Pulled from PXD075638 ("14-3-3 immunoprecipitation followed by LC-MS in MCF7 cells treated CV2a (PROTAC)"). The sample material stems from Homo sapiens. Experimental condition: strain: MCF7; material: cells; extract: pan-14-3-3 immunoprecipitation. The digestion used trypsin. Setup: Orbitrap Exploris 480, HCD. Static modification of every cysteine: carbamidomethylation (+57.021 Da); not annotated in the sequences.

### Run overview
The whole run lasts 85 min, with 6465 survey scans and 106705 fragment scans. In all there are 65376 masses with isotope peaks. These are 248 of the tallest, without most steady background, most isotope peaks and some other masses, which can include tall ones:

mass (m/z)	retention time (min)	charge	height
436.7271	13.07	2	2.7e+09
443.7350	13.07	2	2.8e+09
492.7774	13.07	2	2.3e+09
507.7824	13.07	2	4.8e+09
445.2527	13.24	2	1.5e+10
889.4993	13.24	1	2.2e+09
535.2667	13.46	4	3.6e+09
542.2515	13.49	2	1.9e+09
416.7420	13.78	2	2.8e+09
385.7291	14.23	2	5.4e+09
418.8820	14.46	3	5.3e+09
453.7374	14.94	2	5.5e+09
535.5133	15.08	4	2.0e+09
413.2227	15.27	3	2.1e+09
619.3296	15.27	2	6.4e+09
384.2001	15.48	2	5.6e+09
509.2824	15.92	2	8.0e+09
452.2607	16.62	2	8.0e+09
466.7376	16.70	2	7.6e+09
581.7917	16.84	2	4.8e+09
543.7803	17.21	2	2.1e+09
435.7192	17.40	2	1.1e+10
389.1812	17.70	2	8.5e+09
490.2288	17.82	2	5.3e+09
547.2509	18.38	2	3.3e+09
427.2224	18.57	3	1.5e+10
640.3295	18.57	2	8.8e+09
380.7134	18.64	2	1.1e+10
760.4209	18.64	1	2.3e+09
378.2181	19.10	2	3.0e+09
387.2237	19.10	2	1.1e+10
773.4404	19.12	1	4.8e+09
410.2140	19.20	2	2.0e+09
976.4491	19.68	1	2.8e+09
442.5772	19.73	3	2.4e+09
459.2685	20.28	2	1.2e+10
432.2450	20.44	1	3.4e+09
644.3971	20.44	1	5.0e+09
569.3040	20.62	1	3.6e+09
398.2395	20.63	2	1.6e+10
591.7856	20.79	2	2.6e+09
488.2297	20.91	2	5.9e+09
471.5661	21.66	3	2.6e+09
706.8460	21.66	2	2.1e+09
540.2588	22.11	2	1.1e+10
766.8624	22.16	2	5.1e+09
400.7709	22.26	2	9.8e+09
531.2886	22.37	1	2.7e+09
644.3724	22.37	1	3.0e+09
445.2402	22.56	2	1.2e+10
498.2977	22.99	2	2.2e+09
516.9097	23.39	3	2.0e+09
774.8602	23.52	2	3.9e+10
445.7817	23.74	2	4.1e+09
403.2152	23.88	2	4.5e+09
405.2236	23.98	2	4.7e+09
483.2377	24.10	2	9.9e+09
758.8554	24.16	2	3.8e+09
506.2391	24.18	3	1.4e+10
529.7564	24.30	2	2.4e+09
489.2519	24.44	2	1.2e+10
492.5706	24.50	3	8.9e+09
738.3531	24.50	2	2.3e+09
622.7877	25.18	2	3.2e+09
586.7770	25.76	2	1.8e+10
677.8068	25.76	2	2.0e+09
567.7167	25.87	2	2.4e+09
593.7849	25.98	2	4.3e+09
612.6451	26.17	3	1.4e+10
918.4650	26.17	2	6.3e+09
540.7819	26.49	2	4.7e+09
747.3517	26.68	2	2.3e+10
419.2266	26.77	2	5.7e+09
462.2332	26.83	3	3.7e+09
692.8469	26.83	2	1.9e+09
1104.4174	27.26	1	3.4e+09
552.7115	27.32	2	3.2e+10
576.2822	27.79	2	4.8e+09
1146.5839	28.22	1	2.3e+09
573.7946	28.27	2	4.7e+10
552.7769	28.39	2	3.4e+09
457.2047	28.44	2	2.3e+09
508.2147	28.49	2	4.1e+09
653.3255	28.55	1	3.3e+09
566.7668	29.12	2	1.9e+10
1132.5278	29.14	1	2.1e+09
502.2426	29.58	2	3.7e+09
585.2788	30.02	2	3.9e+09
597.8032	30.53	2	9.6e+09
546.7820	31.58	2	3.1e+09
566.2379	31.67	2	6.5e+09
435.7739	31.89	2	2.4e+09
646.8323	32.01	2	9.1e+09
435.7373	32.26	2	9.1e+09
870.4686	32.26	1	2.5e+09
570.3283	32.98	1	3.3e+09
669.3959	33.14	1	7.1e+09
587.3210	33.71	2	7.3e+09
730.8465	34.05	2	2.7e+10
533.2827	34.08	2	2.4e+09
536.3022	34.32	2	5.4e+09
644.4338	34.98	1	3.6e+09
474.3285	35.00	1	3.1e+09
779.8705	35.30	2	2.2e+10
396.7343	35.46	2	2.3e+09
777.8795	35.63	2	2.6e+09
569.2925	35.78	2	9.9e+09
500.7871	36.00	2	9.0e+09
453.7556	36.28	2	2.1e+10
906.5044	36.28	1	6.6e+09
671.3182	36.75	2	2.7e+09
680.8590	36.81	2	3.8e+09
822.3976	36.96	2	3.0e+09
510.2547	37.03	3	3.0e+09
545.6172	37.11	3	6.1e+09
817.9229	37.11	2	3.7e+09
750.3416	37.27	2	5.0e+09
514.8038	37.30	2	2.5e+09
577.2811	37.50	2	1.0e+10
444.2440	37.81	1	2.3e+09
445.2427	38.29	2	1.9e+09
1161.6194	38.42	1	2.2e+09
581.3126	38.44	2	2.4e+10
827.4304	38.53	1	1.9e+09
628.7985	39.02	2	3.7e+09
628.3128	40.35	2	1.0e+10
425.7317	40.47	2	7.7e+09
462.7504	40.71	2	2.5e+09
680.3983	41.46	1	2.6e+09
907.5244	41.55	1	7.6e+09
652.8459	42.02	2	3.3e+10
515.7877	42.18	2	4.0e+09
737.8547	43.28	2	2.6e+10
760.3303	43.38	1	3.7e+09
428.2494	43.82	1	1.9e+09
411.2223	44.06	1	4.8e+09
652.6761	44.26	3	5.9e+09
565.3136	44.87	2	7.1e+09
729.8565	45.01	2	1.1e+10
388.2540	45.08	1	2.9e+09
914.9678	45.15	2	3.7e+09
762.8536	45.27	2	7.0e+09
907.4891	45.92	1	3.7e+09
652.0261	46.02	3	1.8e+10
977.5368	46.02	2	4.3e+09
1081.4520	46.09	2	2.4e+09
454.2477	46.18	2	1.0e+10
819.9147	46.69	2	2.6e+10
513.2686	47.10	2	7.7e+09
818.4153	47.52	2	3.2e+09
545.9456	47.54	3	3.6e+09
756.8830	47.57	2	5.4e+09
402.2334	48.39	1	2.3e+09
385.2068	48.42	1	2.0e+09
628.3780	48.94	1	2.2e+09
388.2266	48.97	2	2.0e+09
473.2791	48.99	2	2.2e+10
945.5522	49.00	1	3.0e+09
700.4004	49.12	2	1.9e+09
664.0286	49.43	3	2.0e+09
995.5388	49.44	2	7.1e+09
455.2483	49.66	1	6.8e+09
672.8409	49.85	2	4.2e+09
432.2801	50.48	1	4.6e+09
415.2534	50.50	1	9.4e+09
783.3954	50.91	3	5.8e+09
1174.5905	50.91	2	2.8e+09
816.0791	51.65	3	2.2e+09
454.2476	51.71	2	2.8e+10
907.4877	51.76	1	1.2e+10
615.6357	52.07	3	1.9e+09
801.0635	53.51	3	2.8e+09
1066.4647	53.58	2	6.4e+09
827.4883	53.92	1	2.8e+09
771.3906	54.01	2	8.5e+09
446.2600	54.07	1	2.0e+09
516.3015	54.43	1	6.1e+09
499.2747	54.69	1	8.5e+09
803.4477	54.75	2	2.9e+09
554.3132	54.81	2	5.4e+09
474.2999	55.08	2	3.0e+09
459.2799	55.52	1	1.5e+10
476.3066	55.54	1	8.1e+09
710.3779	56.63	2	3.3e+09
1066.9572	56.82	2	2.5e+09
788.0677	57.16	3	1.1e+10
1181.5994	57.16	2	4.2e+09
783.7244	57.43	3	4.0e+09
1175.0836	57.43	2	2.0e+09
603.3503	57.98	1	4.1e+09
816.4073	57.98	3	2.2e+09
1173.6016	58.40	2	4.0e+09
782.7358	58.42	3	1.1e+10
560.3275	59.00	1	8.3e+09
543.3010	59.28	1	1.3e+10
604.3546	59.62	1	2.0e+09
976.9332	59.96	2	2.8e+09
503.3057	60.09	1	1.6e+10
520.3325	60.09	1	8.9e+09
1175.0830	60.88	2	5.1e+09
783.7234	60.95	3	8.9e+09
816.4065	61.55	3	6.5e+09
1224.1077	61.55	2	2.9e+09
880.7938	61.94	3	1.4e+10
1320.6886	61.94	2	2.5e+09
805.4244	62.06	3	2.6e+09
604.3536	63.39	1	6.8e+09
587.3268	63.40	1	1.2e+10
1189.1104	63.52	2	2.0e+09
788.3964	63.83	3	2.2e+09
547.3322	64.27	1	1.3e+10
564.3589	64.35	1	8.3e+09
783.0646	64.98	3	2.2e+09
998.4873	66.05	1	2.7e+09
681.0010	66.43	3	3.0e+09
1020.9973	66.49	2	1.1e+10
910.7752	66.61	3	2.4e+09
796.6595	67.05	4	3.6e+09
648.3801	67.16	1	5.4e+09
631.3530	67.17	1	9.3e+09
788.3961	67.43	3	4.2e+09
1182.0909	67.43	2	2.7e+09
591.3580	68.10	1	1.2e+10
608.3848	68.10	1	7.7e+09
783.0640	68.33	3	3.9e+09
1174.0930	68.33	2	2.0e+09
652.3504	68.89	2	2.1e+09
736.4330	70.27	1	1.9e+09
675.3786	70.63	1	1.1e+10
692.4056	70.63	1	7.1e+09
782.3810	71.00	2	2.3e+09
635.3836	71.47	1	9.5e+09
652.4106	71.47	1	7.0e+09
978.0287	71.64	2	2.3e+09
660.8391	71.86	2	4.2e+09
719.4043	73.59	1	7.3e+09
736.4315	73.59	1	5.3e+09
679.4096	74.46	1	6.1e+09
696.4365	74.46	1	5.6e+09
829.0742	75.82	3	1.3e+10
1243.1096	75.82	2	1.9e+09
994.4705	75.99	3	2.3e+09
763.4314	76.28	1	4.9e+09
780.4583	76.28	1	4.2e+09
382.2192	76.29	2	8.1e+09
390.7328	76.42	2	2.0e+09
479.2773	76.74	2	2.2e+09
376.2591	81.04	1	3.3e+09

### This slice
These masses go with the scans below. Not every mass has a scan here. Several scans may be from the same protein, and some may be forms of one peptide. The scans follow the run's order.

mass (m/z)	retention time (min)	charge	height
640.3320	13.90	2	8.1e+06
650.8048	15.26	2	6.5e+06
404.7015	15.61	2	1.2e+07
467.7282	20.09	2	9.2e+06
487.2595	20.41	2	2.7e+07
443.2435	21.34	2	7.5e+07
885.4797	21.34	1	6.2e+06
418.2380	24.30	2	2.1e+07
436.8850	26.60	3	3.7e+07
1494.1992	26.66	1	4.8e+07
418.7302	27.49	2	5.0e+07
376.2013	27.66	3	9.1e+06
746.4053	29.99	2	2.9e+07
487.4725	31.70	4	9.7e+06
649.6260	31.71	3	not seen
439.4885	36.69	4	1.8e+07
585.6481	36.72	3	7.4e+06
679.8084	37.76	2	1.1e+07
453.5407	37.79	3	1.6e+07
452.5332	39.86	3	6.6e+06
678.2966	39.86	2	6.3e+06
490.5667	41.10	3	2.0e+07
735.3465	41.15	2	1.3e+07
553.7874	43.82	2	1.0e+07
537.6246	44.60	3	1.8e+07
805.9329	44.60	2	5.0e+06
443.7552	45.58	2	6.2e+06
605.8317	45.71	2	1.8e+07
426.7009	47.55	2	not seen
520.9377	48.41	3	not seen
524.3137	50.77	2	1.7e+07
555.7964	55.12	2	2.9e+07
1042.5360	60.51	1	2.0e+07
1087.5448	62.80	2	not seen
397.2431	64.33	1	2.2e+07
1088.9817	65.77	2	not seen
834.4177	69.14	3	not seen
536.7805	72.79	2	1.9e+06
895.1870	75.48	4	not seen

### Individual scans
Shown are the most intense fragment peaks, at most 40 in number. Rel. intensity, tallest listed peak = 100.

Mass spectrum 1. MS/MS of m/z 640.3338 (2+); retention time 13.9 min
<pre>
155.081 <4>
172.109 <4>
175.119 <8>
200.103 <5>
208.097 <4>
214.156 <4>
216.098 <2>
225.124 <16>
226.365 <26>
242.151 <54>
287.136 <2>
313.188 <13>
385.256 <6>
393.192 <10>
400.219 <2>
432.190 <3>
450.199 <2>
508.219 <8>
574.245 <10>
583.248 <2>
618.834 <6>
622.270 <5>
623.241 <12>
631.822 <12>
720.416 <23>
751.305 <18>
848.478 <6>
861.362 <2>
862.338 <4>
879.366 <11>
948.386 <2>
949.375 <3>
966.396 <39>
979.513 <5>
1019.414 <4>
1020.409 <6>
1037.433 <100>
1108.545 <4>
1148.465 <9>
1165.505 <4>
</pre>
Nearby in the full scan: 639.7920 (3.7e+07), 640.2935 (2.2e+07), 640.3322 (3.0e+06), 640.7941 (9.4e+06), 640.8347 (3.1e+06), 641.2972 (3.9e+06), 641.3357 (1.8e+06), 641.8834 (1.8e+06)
Fragment assignments: 175.119 (y1), 979.513 (y7), 200.103 (b2), 400.219 (b4), 287.136 (y2-NH3), 172.109 (a2), 631.822 (p-NH3^2)
Interpretation: QATVFRCLER
Reliability: 65%
Protein: Spermatogenesis-associated protein 16 (SPATA16, Q9BXB7), if the peptide is right
Likely also present: IQASQQDDSMR (2+, m/z 639.79): 242.151 (b2), 313.188 (b3), 393.192 (y3), 508.219 (y4), 623.241 (y5), 751.305 (y6), 879.366 (y7), 966.396 (y8), 1037.433 (y9)

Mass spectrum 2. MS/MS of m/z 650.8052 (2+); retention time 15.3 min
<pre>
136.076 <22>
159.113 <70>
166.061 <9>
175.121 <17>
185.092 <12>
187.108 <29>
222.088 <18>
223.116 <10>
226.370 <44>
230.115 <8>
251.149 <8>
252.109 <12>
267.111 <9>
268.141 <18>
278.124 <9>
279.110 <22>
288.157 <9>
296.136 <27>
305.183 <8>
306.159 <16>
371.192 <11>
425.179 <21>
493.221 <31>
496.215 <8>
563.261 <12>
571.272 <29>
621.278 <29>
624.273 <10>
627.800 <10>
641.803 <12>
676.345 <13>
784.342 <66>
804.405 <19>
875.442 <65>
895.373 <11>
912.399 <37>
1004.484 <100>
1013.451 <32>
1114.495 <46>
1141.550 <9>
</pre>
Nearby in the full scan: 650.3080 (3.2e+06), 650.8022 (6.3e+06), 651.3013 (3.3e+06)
Fragment assignments: 175.121 (y1), 493.221 (y4), 621.278 (y5), 784.342 (y6), 912.399 (y7), 1013.451 (y8), 1114.495 (y9), 187.108 (b2), 288.157 (b3), 895.373 (y7-NH3), 371.192 (b4-H2O), 159.113 (a2), 641.803 (p-H2O^2), 230.115 (internal-TQ), 136.076 (immonium Y)
Interpretation: SVTTQYQGTCR
Reliability: 99%
Protein: Phosphatidate phosphatase LPIN3 (LPIN3, Q9BQK8) (or a close relative)

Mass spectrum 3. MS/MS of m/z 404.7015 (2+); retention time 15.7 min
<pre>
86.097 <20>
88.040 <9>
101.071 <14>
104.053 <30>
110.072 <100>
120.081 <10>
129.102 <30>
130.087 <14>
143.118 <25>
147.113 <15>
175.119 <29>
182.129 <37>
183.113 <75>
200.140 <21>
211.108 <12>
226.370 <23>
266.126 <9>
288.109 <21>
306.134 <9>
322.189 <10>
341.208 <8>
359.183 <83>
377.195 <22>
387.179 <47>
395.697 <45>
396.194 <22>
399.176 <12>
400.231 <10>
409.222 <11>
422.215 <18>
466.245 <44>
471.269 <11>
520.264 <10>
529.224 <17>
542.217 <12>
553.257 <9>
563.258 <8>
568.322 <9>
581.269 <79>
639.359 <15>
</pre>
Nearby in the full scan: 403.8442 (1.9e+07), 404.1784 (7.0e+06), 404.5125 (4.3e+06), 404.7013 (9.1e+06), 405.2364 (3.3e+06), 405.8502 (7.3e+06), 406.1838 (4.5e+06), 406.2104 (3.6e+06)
Fragment assignments: 175.119 (y1), 322.189 (y2), 409.222 (y3), 466.245 (y4), 581.269 (y5), 563.258 (y5-H2O), 211.108 (b2-NH3), 101.071 (a1), 200.140 (a2), 395.697 (p-H2O^2), 396.194 (p-NH3^2), 88.040 (immonium D), 120.081 (immonium F)
Interpretation: QVDGSFR
Reliability: 99%
Protein: Phosphatidate phosphatase LPIN3 (LPIN3, Q9BQK8)

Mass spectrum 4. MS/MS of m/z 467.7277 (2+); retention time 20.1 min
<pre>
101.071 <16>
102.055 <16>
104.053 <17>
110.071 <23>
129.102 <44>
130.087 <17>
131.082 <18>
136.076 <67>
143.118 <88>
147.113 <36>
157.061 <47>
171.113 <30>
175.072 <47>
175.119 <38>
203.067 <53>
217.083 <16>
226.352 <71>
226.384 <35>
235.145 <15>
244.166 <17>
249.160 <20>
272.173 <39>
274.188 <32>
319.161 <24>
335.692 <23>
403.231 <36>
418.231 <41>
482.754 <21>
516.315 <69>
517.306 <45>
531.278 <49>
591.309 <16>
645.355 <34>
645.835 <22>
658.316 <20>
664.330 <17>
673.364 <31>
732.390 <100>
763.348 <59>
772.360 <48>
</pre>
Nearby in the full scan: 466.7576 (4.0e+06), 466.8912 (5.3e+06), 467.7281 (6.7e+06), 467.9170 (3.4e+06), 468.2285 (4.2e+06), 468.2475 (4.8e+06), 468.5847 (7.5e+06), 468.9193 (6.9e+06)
Fragment assignments: 175.119 (y1), 274.188 (y2), 403.231 (y3), 516.315 (y4), 645.355 (y5), 732.390 (y6), 203.067 (b2), 175.072 (a2), 102.055 (immonium E)
Interpretation: SDSELEVR
Reliability: 99%
Protein: Phosphatidate phosphatase LPIN3 (LPIN3, Q9BQK8)

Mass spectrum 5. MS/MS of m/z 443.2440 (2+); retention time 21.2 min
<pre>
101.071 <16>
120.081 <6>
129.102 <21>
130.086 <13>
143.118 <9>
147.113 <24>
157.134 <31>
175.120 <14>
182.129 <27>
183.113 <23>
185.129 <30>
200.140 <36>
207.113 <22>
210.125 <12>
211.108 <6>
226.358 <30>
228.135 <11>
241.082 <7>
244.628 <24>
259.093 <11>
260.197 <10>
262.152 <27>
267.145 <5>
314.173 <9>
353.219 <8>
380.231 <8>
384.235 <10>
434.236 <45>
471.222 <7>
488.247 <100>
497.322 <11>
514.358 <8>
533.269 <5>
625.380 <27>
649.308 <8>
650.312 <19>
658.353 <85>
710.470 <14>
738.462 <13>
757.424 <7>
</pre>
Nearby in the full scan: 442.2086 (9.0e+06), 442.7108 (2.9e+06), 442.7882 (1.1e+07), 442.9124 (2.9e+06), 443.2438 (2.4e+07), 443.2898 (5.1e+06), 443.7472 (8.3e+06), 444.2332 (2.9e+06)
Fragment assignments: 175.120 (y1), 262.152 (y2), 488.247 (y4), 244.628 (y4^2), 658.353 (y6), 757.424 (y7), 228.135 (b2), 471.222 (y4-NH3), 210.125 (b2-H2O), 211.108 (b2-NH3), 267.145 (b3-H2O), 380.231 (b4-H2O), 101.071 (a1), 200.140 (a2), 434.236 (p-H2O^2)
Interpretation: QVGLPESR
Reliability: 99%
Protein: Phosphatidate phosphatase LPIN3 (LPIN3, Q9BQK8)

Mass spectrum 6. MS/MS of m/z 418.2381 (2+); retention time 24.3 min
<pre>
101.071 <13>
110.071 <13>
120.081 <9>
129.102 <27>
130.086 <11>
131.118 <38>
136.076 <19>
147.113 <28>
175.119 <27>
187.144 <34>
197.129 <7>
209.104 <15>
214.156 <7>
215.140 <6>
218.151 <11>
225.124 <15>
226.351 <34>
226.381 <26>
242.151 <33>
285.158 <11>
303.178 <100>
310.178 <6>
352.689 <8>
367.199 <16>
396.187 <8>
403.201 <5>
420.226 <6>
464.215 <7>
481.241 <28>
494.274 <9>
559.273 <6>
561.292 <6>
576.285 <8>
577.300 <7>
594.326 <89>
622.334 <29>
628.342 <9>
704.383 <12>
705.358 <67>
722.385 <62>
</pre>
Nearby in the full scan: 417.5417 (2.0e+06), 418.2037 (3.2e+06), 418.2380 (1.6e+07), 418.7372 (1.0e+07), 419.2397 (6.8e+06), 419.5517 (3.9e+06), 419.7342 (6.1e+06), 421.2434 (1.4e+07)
Fragment assignments: 147.113 (y1), 310.178 (y2), 367.199 (y3), 481.241 (y4), 594.326 (y5), 722.385 (y6), 242.151 (b2), 129.102 (y1-H2O), 130.086 (y1-NH3), 464.215 (y4-NH3), 577.300 (y5-NH3), 705.358 (y6-NH3), 225.124 (b2-NH3), 214.156 (a2), 285.158 (internal-LNG), 101.071 (immonium Q), 136.076 (immonium Y)
Interpretation: IQLNGYK
Reliability: 99%
Protein: Phosphatidate phosphatase LPIN3 (LPIN3, Q9BQK8)

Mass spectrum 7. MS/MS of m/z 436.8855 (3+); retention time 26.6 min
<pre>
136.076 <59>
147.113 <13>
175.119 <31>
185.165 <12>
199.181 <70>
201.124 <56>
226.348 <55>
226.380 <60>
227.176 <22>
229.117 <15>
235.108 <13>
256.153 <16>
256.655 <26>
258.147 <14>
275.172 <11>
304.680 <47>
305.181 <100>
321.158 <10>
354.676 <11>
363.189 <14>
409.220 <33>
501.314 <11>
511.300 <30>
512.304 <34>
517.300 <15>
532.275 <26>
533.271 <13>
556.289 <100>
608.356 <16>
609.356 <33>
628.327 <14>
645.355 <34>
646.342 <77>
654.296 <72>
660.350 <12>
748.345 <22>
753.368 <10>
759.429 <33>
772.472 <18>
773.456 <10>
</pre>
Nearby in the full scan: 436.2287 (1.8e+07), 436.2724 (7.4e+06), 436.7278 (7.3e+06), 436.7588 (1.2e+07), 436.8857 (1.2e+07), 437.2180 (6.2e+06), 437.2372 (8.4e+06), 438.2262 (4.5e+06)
Fragment assignments: 175.119 (y1), 409.220 (y3), 556.289 (y4), 654.296 (b6), 753.368 (b7), 321.158 (y2-NH3), 136.076 (immonium Y)
Interpretation: GNRPNDVFAYR
Reliability: 80%
Protein: Phosphatidate phosphatase LPIN3 (LPIN3, Q9BQK8), if the peptide is right

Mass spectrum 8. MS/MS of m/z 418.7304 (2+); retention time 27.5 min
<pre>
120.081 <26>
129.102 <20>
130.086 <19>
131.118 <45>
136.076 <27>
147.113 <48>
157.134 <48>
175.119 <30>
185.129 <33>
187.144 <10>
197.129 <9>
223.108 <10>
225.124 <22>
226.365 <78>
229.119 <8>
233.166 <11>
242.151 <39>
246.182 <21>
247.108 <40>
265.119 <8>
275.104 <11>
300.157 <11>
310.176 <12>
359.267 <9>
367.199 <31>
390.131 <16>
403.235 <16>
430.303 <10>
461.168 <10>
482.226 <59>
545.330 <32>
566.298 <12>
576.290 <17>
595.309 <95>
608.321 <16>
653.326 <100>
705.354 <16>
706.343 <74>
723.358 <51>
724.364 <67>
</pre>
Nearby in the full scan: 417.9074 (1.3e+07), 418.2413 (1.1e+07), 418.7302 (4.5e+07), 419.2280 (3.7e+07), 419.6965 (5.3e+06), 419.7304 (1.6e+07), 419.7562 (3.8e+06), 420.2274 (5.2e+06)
Compared with scan 6, this peptide measures about 0.98 Da heavier. The peaks in common include scan 6's b2, y1, y2 and y3. Shifted by that mass: scan 6's y4 to 482.226, y5 to 595.309, y6 to 723.358.
Fragment assignments: 147.113 (y1), 310.176 (y2), 367.199 (y3), 482.226 (y4), 595.309 (y5), 723.358 (y6), 242.151 (b2), 129.102 (y1-H2O), 130.086 (y1-NH3), 706.343 (y6-NH3), 225.124 (b2-NH3), 136.076 (immonium Y)
Interpretation: IQLN[Deamidated]GYK
Reliability: 99%
Protein: Phosphatidate phosphatase LPIN3 (LPIN3, Q9BQK8)

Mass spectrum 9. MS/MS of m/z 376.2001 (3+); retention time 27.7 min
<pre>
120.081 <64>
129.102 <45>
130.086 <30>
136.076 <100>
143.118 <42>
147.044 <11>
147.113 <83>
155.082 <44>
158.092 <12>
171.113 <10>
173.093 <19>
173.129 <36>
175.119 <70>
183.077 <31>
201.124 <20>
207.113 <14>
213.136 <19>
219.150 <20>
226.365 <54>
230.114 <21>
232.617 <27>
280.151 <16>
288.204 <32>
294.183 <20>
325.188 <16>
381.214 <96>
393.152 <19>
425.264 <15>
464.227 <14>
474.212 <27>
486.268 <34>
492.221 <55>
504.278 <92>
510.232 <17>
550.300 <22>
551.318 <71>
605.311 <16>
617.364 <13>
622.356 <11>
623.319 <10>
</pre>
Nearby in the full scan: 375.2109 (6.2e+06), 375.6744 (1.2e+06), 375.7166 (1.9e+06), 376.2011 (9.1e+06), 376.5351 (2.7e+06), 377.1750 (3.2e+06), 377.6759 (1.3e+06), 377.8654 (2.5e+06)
Fragment assignments: 175.119 (y1), 288.204 (y2), 504.278 (y4), 617.364 (y5), 510.232 (b5), 623.319 (b6), 158.092 (y1-NH3), 486.268 (y4-H2O), 393.152 (b4-H2O), 492.221 (b5-H2O), 605.311 (b6-H2O)
Interpretation: EGHSVLESLR
Reliability: 90%
Protein: Guanine nucleotide exchange factor DBS (MCF2L, O15068)

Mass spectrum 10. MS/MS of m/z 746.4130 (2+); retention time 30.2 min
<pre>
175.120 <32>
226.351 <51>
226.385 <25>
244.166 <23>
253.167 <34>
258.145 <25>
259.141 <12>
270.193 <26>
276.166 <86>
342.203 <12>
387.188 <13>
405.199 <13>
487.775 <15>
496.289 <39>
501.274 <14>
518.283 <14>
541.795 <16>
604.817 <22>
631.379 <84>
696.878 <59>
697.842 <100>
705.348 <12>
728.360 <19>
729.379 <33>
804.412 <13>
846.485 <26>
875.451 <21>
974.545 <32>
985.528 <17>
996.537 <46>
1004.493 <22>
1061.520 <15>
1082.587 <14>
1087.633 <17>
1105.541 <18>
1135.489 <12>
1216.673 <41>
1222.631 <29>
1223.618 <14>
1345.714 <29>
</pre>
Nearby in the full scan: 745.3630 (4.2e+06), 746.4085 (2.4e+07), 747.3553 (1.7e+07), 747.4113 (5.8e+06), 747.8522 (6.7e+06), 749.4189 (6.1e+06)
Fragment assignments: 405.199 (y3), 518.283 (y4), 996.537 (y9), 1222.631 (y11), 270.193 (b2), 496.289 (b4), 846.485 (b8), 974.545 (b9), 487.775 (b9^2), 1087.633 (b10), 1216.673 (b11), 1345.714 (b12), 258.145 (y2-H2O), 387.188 (y3-H2O), 253.167 (b2-NH3)
Interpretation: LRPEPPGVQLEEK
Reliability: 99%
Protein: Phosphatidate phosphatase LPIN3 (LPIN3, Q9BQK8)
Likely also present: GETTTEAVDAATAEK (2+, m/z 747.35): 705.348 (y7), 804.412 (y8), 875.451 (y9), 1004.493 (y10), 1105.541 (y11)

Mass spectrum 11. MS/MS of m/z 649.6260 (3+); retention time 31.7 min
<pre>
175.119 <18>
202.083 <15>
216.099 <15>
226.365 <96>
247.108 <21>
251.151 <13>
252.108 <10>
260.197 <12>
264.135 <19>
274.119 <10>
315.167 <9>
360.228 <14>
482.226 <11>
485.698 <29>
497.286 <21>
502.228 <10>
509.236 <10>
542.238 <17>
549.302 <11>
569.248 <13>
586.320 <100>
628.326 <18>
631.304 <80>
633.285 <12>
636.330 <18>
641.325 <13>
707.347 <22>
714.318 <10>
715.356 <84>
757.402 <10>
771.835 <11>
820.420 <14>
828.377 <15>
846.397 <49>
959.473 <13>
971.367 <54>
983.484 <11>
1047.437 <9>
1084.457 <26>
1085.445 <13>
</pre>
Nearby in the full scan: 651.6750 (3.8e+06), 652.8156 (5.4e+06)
Fragment assignments: 360.228 (y3), 497.286 (y4), 628.326 (y5), 715.356 (y6), 846.397 (y7), 959.473 (y8), 714.318 (y12^2), 771.835 (y13^2), 828.377 (y14^2), 274.119 (b2-H2O), 502.228 (b4-H2O), 971.367 (b8-NH3), 485.698 (b8-H2O^2), 1084.457 (b9-NH3), 542.238 (b9-H2O^2), 264.135 (a2), 252.108 (internal-HN)
Interpretation: QYLDHCGNLMSMHNVK
Reliability: 99%
Protein: Cyclin-dependent kinase 18 (CDK18, Q07002)

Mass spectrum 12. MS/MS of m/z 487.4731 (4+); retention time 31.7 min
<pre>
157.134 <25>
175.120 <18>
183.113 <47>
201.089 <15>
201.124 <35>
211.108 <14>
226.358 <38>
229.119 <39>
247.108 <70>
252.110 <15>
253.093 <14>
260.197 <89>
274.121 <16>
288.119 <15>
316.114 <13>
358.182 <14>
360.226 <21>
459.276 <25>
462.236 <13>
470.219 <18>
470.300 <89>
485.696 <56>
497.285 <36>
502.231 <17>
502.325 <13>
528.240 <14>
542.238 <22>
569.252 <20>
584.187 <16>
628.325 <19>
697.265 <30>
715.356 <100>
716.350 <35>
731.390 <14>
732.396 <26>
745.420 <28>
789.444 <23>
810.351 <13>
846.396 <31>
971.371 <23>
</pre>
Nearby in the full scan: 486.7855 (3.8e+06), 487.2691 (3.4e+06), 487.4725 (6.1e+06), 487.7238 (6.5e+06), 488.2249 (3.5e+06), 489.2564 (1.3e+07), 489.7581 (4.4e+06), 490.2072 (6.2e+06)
The same neutral mass as scan 11, at another charge and at about the same time. Shared peaks include that scan's y3, y4, y5, y6 and y7.
Fragment assignments: 360.226 (y3), 497.285 (y4), 628.325 (y5), 715.356 (y6), 358.182 (y6^2), 846.396 (y7), 274.121 (b2-H2O), 502.231 (b4-H2O), 971.371 (b8-NH3), 485.696 (b8-H2O^2), 542.238 (b9-H2O^2)
Interpretation: QYLDHCGNLMSMHNVK
Reliability: 90%
Protein: Cyclin-dependent kinase 18 (CDK18, Q07002)

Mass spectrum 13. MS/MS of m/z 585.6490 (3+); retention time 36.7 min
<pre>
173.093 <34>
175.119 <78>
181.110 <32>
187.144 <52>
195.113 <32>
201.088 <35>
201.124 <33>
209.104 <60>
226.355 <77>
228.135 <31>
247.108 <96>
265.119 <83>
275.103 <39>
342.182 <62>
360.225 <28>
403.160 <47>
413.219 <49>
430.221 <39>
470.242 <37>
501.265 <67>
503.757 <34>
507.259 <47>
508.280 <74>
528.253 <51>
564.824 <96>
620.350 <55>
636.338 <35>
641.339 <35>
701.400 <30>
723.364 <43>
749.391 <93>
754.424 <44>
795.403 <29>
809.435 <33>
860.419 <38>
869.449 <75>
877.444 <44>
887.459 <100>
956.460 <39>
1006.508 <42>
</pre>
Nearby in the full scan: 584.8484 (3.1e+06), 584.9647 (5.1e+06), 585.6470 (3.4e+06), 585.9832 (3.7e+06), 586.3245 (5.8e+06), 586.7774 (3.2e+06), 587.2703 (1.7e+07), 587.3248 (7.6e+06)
Fragment assignments: 175.119 (y1), 528.253 (y4), 641.339 (y5), 754.424 (y6), 869.449 (y7), 1006.508 (y8), 503.757 (y8^2), 809.435 (y14^2), 209.104 (b2), 636.338 (b6), 501.265 (b9^2), 181.110 (a2)
Interpretation: HANIVTLHDLIHTDR
Reliability: 99%
Protein: Cyclin-dependent kinase 18 (CDK18, Q07002)

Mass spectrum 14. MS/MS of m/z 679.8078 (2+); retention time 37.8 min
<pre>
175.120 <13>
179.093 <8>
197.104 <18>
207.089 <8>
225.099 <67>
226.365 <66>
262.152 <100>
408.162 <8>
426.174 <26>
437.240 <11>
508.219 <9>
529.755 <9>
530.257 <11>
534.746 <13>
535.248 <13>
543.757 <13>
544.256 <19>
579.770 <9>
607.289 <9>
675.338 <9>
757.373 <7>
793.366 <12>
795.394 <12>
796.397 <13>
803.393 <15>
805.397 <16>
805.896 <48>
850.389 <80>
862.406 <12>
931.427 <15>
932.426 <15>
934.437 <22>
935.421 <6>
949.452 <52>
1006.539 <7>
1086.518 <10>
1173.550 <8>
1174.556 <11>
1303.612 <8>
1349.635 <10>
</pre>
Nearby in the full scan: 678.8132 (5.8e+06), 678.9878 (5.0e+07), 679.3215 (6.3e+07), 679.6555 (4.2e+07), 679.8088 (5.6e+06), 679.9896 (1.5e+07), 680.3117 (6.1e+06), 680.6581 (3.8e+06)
Fragment assignments: 175.120 (y1), 675.338 (y5), 803.393 (y6), 934.437 (y7), 579.770 (y9^2)
Interpretation: AESHMQWAWGR
Reliability: 90%
Protein: Phosphatidate phosphatase LPIN3 (LPIN3, Q9BQK8)
Likely also present: HSSNPPLESHVGWVMDSR (3+, m/z 678.99): 225.099 (b2), 262.152 (y2), 426.174 (b4), 508.219 (y4), 607.289 (y5), 793.366 (y6), 850.389 (y7), 862.406 (b8), 949.452 (y8), 1086.518 (y9), 1173.550 (y10)

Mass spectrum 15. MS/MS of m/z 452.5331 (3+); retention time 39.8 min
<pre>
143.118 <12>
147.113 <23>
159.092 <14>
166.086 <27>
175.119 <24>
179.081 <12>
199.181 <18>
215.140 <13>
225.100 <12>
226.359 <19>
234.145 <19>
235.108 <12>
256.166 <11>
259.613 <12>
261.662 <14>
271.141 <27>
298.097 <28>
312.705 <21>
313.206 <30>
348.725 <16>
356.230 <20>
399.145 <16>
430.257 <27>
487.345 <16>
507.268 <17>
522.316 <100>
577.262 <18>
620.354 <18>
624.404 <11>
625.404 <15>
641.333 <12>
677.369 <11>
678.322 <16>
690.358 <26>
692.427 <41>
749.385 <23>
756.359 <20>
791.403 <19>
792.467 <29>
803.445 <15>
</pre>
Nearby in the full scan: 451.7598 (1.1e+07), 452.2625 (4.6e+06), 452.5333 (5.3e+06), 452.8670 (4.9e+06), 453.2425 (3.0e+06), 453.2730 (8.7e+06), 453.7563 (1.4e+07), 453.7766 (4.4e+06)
Fragment assignments: 166.086 (y1), 298.097 (b2), 399.145 (b3)
Interpretation: CHTFTFSHATF
Reliability: 30%
Protein: Zinc finger protein RFP (TRIM27, P14373), if the peptide is right

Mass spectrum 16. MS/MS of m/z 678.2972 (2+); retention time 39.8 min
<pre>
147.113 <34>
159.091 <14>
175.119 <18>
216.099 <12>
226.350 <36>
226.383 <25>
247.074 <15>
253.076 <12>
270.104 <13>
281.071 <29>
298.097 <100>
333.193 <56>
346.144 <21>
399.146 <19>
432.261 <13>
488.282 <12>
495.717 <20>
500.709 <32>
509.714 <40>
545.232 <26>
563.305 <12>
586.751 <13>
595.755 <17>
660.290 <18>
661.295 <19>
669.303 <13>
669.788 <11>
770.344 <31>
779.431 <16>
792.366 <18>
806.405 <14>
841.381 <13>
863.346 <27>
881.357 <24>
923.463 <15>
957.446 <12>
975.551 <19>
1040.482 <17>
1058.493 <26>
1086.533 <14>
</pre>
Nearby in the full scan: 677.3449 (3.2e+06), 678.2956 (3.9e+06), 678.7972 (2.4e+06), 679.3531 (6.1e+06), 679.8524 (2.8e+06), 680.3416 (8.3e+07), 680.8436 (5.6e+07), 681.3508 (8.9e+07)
Fragment assignments: 957.446 (y8), 1058.493 (y9), 298.097 (b2), 399.146 (b3), 881.357 (b7), 509.714 (b8^2), 545.232 (b9^2), 595.755 (b10^2), 792.366 (y7-H2O), 1040.482 (y9-H2O), 863.346 (b7-H2O), 500.709 (b8-H2O^2), 586.751 (b10-H2O^2), 270.104 (a2), 669.788 (p-NH3^2)
Interpretation: CHTFTFSHATF
Reliability: 99%
Protein: Zinc finger protein RFP (TRIM27, P14373)

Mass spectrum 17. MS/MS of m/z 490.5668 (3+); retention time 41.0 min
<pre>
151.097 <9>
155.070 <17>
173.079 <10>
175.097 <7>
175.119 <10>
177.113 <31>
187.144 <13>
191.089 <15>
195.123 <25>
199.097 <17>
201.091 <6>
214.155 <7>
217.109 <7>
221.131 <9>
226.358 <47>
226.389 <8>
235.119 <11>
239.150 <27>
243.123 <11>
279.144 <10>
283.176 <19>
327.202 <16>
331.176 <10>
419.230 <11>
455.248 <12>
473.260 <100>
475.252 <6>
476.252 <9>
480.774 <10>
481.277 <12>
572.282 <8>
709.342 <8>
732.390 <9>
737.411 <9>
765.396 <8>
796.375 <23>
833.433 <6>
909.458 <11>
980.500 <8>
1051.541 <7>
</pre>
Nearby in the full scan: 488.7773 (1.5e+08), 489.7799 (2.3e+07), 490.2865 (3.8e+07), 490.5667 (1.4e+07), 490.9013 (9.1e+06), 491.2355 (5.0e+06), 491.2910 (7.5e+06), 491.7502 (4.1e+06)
Fragment assignments: 175.119 (y1), 572.282 (y4), 709.342 (y5), 796.375 (y6), 909.458 (y7), 980.500 (y8), 1051.541 (y9)
Interpretation: MSAEAALSHSYFR
Reliability: 90%
Protein: Cyclin-dependent kinase 18 (CDK18, Q07002)

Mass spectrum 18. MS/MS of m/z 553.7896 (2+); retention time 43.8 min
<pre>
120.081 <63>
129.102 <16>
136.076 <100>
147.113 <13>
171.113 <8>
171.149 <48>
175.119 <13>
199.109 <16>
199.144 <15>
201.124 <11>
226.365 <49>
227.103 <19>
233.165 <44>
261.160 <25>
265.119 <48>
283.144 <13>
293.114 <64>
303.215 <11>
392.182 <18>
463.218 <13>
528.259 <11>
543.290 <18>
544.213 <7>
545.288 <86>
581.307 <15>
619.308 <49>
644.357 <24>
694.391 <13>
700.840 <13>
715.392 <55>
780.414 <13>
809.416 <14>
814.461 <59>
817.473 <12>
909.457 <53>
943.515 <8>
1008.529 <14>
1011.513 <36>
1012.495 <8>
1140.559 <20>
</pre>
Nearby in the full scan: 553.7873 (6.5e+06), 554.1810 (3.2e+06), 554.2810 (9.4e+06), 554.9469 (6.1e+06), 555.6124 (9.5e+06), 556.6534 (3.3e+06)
Fragment assignments: 175.119 (y1), 545.288 (y4), 644.357 (y5), 715.392 (y6), 814.461 (y7), 293.114 (b2), 392.182 (b3), 463.218 (b4), 528.259 (y4-NH3), 265.119 (a2), 171.113 (internal-VA), 136.076 (immonium Y)
Interpretation: YEVAVPLCR
Reliability: 99%
Protein: Kinesin light chain 3 (KLC3, Q6P597)
Likely also present: IFYPETTDIYDRK (3+, m/z 554.28): 147.113 (y1), 261.160 (b2), 303.215 (y2), 581.307 (y4), 694.391 (y5), 809.416 (y6), 1011.513 (y8), 1140.559 (y9)

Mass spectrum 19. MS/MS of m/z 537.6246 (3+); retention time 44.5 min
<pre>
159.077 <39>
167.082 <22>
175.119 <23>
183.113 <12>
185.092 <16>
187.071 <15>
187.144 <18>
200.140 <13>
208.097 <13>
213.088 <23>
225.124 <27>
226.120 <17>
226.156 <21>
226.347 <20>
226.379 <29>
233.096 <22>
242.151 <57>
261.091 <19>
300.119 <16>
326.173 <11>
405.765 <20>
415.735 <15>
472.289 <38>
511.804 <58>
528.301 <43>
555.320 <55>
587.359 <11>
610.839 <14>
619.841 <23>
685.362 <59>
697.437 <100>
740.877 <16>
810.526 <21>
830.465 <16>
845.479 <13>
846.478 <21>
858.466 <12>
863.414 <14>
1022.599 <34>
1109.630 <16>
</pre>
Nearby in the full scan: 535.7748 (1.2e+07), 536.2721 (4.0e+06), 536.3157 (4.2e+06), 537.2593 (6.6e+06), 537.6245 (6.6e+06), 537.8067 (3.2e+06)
Fragment assignments: 175.119 (y1), 472.289 (y4), 697.437 (y6), 810.526 (y7), 405.765 (y7^2), 1022.599 (y9), 511.804 (y9^2), 1109.630 (y10), 555.320 (y10^2), 619.841 (y11^2), 685.362 (y12^2), 242.151 (b2), 610.839 (y11-H2O^2), 740.877 (y13-NH3^2), 225.124 (b2-NH3), 167.082 (internal-SP-H2O), 185.092 (internal-SP), 213.088 (internal-PD), 226.156 (internal-PK), 233.096 (internal-ME-CO), 261.091 (internal-ME), 300.119 (internal-SPD), 326.173 (internal-PDL)
Interpretation: LQMESPDLPKPLSR
Reliability: 99%
Protein: Cyclin-dependent kinase 18 (CDK18, Q07002)

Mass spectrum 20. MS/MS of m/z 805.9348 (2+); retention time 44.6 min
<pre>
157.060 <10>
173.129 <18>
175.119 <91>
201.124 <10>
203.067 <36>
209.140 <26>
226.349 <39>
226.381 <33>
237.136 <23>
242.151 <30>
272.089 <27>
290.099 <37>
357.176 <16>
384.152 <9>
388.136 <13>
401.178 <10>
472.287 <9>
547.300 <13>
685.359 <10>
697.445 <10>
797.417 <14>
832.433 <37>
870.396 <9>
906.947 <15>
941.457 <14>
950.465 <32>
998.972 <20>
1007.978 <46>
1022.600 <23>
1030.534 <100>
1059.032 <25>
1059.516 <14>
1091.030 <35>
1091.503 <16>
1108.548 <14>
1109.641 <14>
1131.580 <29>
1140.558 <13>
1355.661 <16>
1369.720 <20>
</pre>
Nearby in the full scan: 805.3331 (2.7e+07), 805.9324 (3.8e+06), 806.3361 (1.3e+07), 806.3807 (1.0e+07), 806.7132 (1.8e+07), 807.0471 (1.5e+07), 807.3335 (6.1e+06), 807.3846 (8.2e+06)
The same neutral mass as scan 19, at another charge and at about the same time. Recurring here: that scan's b2, y1, y4, y6, y9, y10 and y12^2.
Fragment assignments: 175.119 (y1), 472.287 (y4), 697.445 (y6), 1022.600 (y9), 1109.641 (y10), 1369.720 (y12), 685.359 (y12^2), 242.151 (b2), 797.417 (p-NH3^2)
Interpretation: LQMESPDLPKPLSR
Reliability: 90%
Protein: Cyclin-dependent kinase 18 (CDK18, Q07002)

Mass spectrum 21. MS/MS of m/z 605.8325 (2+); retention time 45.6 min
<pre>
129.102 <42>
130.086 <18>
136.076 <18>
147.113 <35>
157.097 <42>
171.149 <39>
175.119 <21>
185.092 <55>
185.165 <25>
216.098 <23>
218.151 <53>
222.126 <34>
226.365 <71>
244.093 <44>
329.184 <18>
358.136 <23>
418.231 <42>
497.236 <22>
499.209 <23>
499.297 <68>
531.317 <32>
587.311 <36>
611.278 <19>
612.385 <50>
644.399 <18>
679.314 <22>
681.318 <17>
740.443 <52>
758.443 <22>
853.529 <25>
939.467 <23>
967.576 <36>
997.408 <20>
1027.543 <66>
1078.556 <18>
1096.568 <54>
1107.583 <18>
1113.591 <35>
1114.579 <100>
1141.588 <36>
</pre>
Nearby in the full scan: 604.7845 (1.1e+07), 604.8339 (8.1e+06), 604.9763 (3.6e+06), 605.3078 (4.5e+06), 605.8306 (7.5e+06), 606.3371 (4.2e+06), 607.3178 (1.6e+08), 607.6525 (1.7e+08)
Fragment assignments: 175.119 (y1), 499.297 (y5), 612.385 (y6), 740.443 (y7), 853.529 (y8), 967.576 (y9), 244.093 (b2), 358.136 (b3), 216.098 (a2)
Interpretation: NENLQLGPLGR
Reliability: 99%
Protein: Cyclin-dependent kinase 18 (CDK18, Q07002)

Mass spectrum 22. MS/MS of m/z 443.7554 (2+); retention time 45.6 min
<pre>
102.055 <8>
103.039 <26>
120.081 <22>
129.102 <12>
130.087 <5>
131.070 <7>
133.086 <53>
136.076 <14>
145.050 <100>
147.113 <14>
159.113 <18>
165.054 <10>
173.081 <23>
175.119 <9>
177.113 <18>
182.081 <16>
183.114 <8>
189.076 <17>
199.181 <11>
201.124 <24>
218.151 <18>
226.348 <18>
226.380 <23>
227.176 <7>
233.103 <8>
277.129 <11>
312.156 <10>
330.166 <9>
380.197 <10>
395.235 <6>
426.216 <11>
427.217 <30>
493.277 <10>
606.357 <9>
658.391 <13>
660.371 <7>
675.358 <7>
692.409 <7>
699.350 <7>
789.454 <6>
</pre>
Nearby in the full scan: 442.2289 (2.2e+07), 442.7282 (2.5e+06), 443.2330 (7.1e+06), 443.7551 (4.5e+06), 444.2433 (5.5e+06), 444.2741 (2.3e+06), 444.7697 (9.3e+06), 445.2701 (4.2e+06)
Fragment assignments: 182.081 (y1), 227.176 (b2), 493.277 (b4), 606.357 (b5), 199.181 (a2), 102.055 (immonium E), 136.076 (immonium Y)
Interpretation: LLHELVY
Reliability: 65%
Protein: Trafficking protein particle complex subunit 9 (TRAPPC9, Q96Q05), if the peptide is right

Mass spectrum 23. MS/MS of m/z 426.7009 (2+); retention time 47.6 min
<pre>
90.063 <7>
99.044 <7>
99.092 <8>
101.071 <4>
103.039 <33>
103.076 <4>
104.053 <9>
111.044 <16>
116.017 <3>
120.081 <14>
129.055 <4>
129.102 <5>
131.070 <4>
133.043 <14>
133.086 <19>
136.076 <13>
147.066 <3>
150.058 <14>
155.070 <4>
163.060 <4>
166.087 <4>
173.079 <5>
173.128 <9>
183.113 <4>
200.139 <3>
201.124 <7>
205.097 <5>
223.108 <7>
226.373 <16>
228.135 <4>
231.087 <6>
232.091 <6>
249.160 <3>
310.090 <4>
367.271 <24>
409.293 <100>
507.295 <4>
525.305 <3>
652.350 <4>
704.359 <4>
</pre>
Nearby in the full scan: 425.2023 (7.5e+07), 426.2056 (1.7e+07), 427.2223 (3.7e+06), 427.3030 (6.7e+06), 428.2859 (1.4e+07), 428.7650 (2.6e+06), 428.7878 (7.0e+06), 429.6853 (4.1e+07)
Fragment assignments: 150.058 (y1), 310.090 (y2), 228.135 (b2), 525.305 (b5-H2O), 101.071 (a1), 200.139 (a2), 104.053 (immonium M), 133.043 (immonium C(cam))
Interpretation: QVTLTCM
Reliability: 35%

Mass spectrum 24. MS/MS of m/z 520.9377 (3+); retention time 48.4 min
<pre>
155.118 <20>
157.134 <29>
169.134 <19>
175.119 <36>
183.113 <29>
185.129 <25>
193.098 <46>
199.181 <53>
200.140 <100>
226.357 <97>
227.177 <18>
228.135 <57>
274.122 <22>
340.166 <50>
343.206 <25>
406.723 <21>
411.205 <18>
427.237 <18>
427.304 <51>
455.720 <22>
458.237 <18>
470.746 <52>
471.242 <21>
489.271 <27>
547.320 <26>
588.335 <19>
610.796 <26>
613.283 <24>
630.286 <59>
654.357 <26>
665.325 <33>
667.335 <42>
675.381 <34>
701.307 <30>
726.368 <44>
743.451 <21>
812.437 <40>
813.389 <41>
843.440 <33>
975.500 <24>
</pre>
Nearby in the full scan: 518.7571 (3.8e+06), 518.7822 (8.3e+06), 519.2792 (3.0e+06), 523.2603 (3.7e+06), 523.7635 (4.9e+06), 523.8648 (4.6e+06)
Fragment assignments: 175.119 (y1), 547.320 (y5), 675.381 (y6), 812.437 (y7), 406.723 (y7^2), 975.500 (y8), 610.796 (y10^2), 667.335 (y11^2), 228.135 (b2), 200.140 (a2)
Interpretation: NLLNMYHQALSTR
Reliability: 99%
Protein: Exocyst complex component 3 (EXOC3, O60645)

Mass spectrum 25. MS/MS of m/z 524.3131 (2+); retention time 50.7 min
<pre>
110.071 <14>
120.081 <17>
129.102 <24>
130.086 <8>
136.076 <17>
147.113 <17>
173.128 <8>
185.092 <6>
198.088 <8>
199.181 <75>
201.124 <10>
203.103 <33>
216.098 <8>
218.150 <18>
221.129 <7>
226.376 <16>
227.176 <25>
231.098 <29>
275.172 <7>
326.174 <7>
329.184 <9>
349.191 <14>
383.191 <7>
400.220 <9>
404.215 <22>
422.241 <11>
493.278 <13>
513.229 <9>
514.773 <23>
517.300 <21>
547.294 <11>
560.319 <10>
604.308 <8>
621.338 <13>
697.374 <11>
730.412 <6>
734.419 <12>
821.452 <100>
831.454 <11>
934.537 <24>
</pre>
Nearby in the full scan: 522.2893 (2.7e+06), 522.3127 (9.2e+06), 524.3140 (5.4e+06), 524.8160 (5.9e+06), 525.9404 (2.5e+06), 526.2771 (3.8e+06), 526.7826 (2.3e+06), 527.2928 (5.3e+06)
Fragment assignments: 147.113 (y1), 275.172 (y2), 422.241 (y3), 493.278 (y4), 621.338 (y5), 734.419 (y6), 821.452 (y7), 934.537 (y8), 227.176 (b2), 129.102 (y1-H2O), 130.086 (y1-NH3), 604.308 (y5-NH3), 199.181 (a2), 173.128 (internal-LS-CO), 201.124 (internal-LS), 329.184 (internal-SLQ), 400.220 (internal-SLQA), 120.081 (immonium F)
Interpretation: ILSLQAFQK
Reliability: 99%
Protein: Phosphatidate phosphatase LPIN3 (LPIN3, Q9BQK8)

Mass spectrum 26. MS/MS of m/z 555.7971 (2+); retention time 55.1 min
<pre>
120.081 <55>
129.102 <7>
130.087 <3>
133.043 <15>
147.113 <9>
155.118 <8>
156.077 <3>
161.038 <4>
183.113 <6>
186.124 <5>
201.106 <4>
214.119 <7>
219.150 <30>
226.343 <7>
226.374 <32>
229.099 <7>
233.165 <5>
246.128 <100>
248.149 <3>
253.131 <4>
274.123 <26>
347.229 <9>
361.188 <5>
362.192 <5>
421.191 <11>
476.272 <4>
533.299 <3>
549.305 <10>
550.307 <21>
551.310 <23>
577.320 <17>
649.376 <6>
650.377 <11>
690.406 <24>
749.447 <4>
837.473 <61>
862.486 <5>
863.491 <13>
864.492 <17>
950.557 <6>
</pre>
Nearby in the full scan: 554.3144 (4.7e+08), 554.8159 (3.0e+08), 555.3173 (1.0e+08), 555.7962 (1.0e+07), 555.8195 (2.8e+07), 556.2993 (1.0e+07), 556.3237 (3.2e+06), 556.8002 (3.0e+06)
Fragment assignments: 147.113 (y1), 347.229 (y3), 476.272 (y4), 577.320 (y5), 690.406 (y6), 837.473 (y7), 950.557 (y8), 274.123 (b2), 421.191 (b3), 129.102 (y1-H2O), 130.087 (y1-NH3), 133.043 (a1), 246.128 (a2), 120.081 (immonium F)
Interpretation: CLFLTESLK
Reliability: 99%
Protein: Zinc finger protein RFP (TRIM27, P14373)

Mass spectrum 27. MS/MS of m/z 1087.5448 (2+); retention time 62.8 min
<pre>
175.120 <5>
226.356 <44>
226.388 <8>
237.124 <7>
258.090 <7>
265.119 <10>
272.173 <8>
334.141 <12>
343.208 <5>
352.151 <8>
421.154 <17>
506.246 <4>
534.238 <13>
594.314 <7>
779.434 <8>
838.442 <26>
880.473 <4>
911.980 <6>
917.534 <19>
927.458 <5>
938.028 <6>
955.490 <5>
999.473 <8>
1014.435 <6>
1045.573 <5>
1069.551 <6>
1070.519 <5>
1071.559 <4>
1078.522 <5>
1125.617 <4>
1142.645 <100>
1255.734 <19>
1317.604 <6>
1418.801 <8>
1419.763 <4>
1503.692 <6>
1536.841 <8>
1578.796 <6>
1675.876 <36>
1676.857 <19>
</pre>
Fragment assignments: 175.120 (y1), 272.173 (y2), 343.208 (y3), 594.314 (y5), 917.534 (y8), 1142.645 (y10), 1255.734 (y11), 1418.801 (y12), 1675.876 (y14), 838.442 (y14^2), 911.980 (y15^2), 955.490 (y16^2), 265.119 (b2), 352.151 (b3), 1125.617 (y10-NH3), 334.141 (b3-H2O), 1014.435 (b8-H2O), 237.124 (a2), 258.090 (internal-PC), 421.154 (internal-PCY), 534.238 (internal-PCYL)
Interpretation: TYSFPCYLPQPLINHAPR
Reliability: 99%
Protein: Cyclin-dependent kinase 18 (CDK18, Q07002)

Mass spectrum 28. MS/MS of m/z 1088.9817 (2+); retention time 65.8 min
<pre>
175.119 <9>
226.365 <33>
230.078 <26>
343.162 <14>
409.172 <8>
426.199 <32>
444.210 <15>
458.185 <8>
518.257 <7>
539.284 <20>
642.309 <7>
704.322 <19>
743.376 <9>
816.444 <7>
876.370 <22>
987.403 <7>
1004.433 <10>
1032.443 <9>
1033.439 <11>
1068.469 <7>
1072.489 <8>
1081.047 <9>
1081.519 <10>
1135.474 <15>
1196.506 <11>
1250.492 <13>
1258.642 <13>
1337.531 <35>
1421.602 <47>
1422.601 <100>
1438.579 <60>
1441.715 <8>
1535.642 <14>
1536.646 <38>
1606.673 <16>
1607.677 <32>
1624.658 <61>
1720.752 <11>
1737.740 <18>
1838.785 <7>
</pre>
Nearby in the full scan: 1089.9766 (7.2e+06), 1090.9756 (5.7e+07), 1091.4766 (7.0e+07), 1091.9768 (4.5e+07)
Fragment assignments: 175.119 (y1), 1032.443 (y7), 1421.602 (y10), 1535.642 (y11), 1606.673 (y12), 343.162 (b4), 458.185 (b5), 642.309 (b7), 1033.439 (y7+i)
Interpretation: GPSTDLANPEYSNFCYWR
Reliability: 90%
Protein: Phosphatidate phosphatase LPIN3 (LPIN3, Q9BQK8)

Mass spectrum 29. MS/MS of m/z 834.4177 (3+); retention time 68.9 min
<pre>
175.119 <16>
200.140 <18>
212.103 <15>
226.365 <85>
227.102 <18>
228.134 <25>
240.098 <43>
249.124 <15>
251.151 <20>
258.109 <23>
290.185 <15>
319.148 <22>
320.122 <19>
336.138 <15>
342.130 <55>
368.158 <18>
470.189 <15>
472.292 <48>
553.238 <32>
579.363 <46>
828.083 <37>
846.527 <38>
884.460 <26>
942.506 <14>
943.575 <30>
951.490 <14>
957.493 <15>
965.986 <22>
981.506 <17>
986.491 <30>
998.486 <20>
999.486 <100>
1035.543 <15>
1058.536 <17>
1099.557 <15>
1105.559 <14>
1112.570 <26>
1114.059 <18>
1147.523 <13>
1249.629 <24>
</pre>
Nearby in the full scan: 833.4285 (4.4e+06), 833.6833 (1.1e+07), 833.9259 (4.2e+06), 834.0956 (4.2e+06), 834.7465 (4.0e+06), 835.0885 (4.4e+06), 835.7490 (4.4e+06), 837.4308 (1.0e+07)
Fragment assignments: 175.119 (y1), 942.506 (y8), 828.083 (p-NH3^3)
Interpretation: QCHLLLDVFNSTEHELTVSTR selected as M+2
Reliability: 45%
Protein: Trafficking protein particle complex subunit 9 (TRAPPC9, Q96Q05), if the peptide is right

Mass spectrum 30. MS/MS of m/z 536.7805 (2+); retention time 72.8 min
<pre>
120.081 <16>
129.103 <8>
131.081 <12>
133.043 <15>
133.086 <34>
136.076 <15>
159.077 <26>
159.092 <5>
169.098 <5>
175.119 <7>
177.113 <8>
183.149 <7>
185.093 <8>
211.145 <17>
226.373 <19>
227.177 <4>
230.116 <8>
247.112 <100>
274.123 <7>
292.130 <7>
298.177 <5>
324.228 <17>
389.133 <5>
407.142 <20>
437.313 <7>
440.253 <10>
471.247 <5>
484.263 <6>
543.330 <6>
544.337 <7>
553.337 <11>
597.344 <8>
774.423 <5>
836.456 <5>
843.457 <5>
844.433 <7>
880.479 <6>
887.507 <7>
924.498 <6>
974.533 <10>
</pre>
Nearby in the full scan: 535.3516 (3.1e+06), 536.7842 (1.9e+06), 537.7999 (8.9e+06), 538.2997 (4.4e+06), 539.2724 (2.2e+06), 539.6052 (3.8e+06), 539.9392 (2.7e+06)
Fragment assignments: 247.112 (y2), 407.142 (y3), 843.457 (y7), 159.077 (b2), 230.116 (b3), 440.253 (b5), 553.337 (b6), 389.133 (y3-H2O), 131.081 (a2), 324.228 (internal-PLI), 437.313 (internal-PLII), 484.263 (internal-IICP), 597.344 (internal-PLIIC), 133.043 (immonium C(cam))
Interpretation: SAAPLIICPM
Reliability: 99%
Protein: Zinc finger protein RFP (TRIM27, P14373)

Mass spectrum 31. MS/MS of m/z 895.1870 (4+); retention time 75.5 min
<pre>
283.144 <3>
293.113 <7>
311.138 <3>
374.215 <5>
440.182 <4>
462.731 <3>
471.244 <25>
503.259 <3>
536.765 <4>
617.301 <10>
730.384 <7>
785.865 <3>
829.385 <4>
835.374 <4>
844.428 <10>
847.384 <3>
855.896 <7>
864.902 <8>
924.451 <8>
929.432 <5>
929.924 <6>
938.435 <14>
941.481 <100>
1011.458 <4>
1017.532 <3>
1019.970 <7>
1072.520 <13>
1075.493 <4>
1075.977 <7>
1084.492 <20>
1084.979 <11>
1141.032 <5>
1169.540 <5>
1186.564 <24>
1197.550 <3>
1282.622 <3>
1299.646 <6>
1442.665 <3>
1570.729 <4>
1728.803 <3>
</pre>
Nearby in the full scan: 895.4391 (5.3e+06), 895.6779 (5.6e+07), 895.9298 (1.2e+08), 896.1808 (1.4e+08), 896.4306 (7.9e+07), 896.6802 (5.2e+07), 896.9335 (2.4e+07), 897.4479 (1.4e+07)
Fragment assignments: -
Interpretation: not identified

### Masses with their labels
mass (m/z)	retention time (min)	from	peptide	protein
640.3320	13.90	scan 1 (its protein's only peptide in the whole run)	QATVFRCLER (uncertain)	SPATA16, if the peptide is right (rests on one peptide)
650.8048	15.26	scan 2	SVTTQYQGTCR	LPIN3 (or a close relative)
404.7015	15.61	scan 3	QVDGSFR	LPIN3
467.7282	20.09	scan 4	SDSELEVR	LPIN3
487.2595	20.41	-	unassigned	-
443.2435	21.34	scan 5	QVGLPESR	LPIN3
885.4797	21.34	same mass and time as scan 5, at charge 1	QVGLPESR	LPIN3
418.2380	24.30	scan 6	IQLNGYK	LPIN3
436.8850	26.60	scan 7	GNRPNDVFAYR (uncertain)	LPIN3, if the peptide is right
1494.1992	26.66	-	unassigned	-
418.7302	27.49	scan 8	IQLN[Deamidated]GYK	LPIN3
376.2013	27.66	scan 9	EGHSVLESLR	MCF2L
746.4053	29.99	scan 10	LRPEPPGVQLEEK	LPIN3
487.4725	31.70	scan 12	QYLDHCGNLMSMHNVK	CDK18
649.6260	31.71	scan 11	QYLDHCGNLMSMHNVK	CDK18
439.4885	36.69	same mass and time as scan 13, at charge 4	HANIVTLHDLIHTDR	CDK18
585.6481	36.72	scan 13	HANIVTLHDLIHTDR	CDK18
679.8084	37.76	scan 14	AESHMQWAWGR	LPIN3
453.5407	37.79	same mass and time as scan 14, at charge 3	AESHMQWAWGR	LPIN3
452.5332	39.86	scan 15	CHTFTFSHATF (only a guess)	TRIM27, if the peptide is right
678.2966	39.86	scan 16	CHTFTFSHATF	TRIM27
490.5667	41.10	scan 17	MSAEAALSHSYFR	CDK18
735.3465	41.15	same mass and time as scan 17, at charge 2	MSAEAALSHSYFR	CDK18
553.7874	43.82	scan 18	YEVAVPLCR	KLC3
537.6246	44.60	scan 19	LQMESPDLPKPLSR	CDK18
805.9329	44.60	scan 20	LQMESPDLPKPLSR	CDK18
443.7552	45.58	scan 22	LLHELVY (uncertain)	TRAPPC9, if the peptide is right
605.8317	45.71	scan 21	NENLQLGPLGR	CDK18
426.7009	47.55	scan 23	QVTLTCM (only a guess)	-
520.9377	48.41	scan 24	NLLNMYHQALSTR	EXOC3
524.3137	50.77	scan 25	ILSLQAFQK	LPIN3
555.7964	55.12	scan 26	CLFLTESLK	TRIM27
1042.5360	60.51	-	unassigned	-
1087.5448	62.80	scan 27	TYSFPCYLPQPLINHAPR	CDK18
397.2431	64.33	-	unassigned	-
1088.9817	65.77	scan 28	GPSTDLANPEYSNFCYWR	LPIN3
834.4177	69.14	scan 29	QCHLLLDVFNSTEHELTVSTR selected as M+2 (only a guess)	TRAPPC9, if the peptide is right
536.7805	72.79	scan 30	SAAPLIICPM	TRIM27
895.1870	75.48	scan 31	unassigned	-

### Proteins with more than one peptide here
- Scans 2, 3, 4, 5, 6, 8, 10, 14, 25 and 28: 9 peptides of Phosphatidate phosphatase LPIN3 (LPIN3, Q9BQK8). These scans cover residues 38-44, 180-192, 224-231, 240-250, 497-505, 616-626, 678-684, 776-783 and 822-839 of its 851 residues. 1 of the peptides could also come from a close relative. Scan 7 may belong here too.
- Scans 11, 12, 13, 17, 19, 20, 21 and 27: 6 peptides of Cyclin-dependent kinase 18 (CDK18, Q07002). These scans cover residues 42-52, 113-126, 199-213, 228-243, 376-393 and 414-426 of its 474 residues.
- Scans 16, 26 and 30: 3 peptides of Zinc finger protein RFP (TRIM27, P14373). These scans cover residues 284-292, 456-466 and 483-492 of its 513 residues. Scan 15 may belong here too.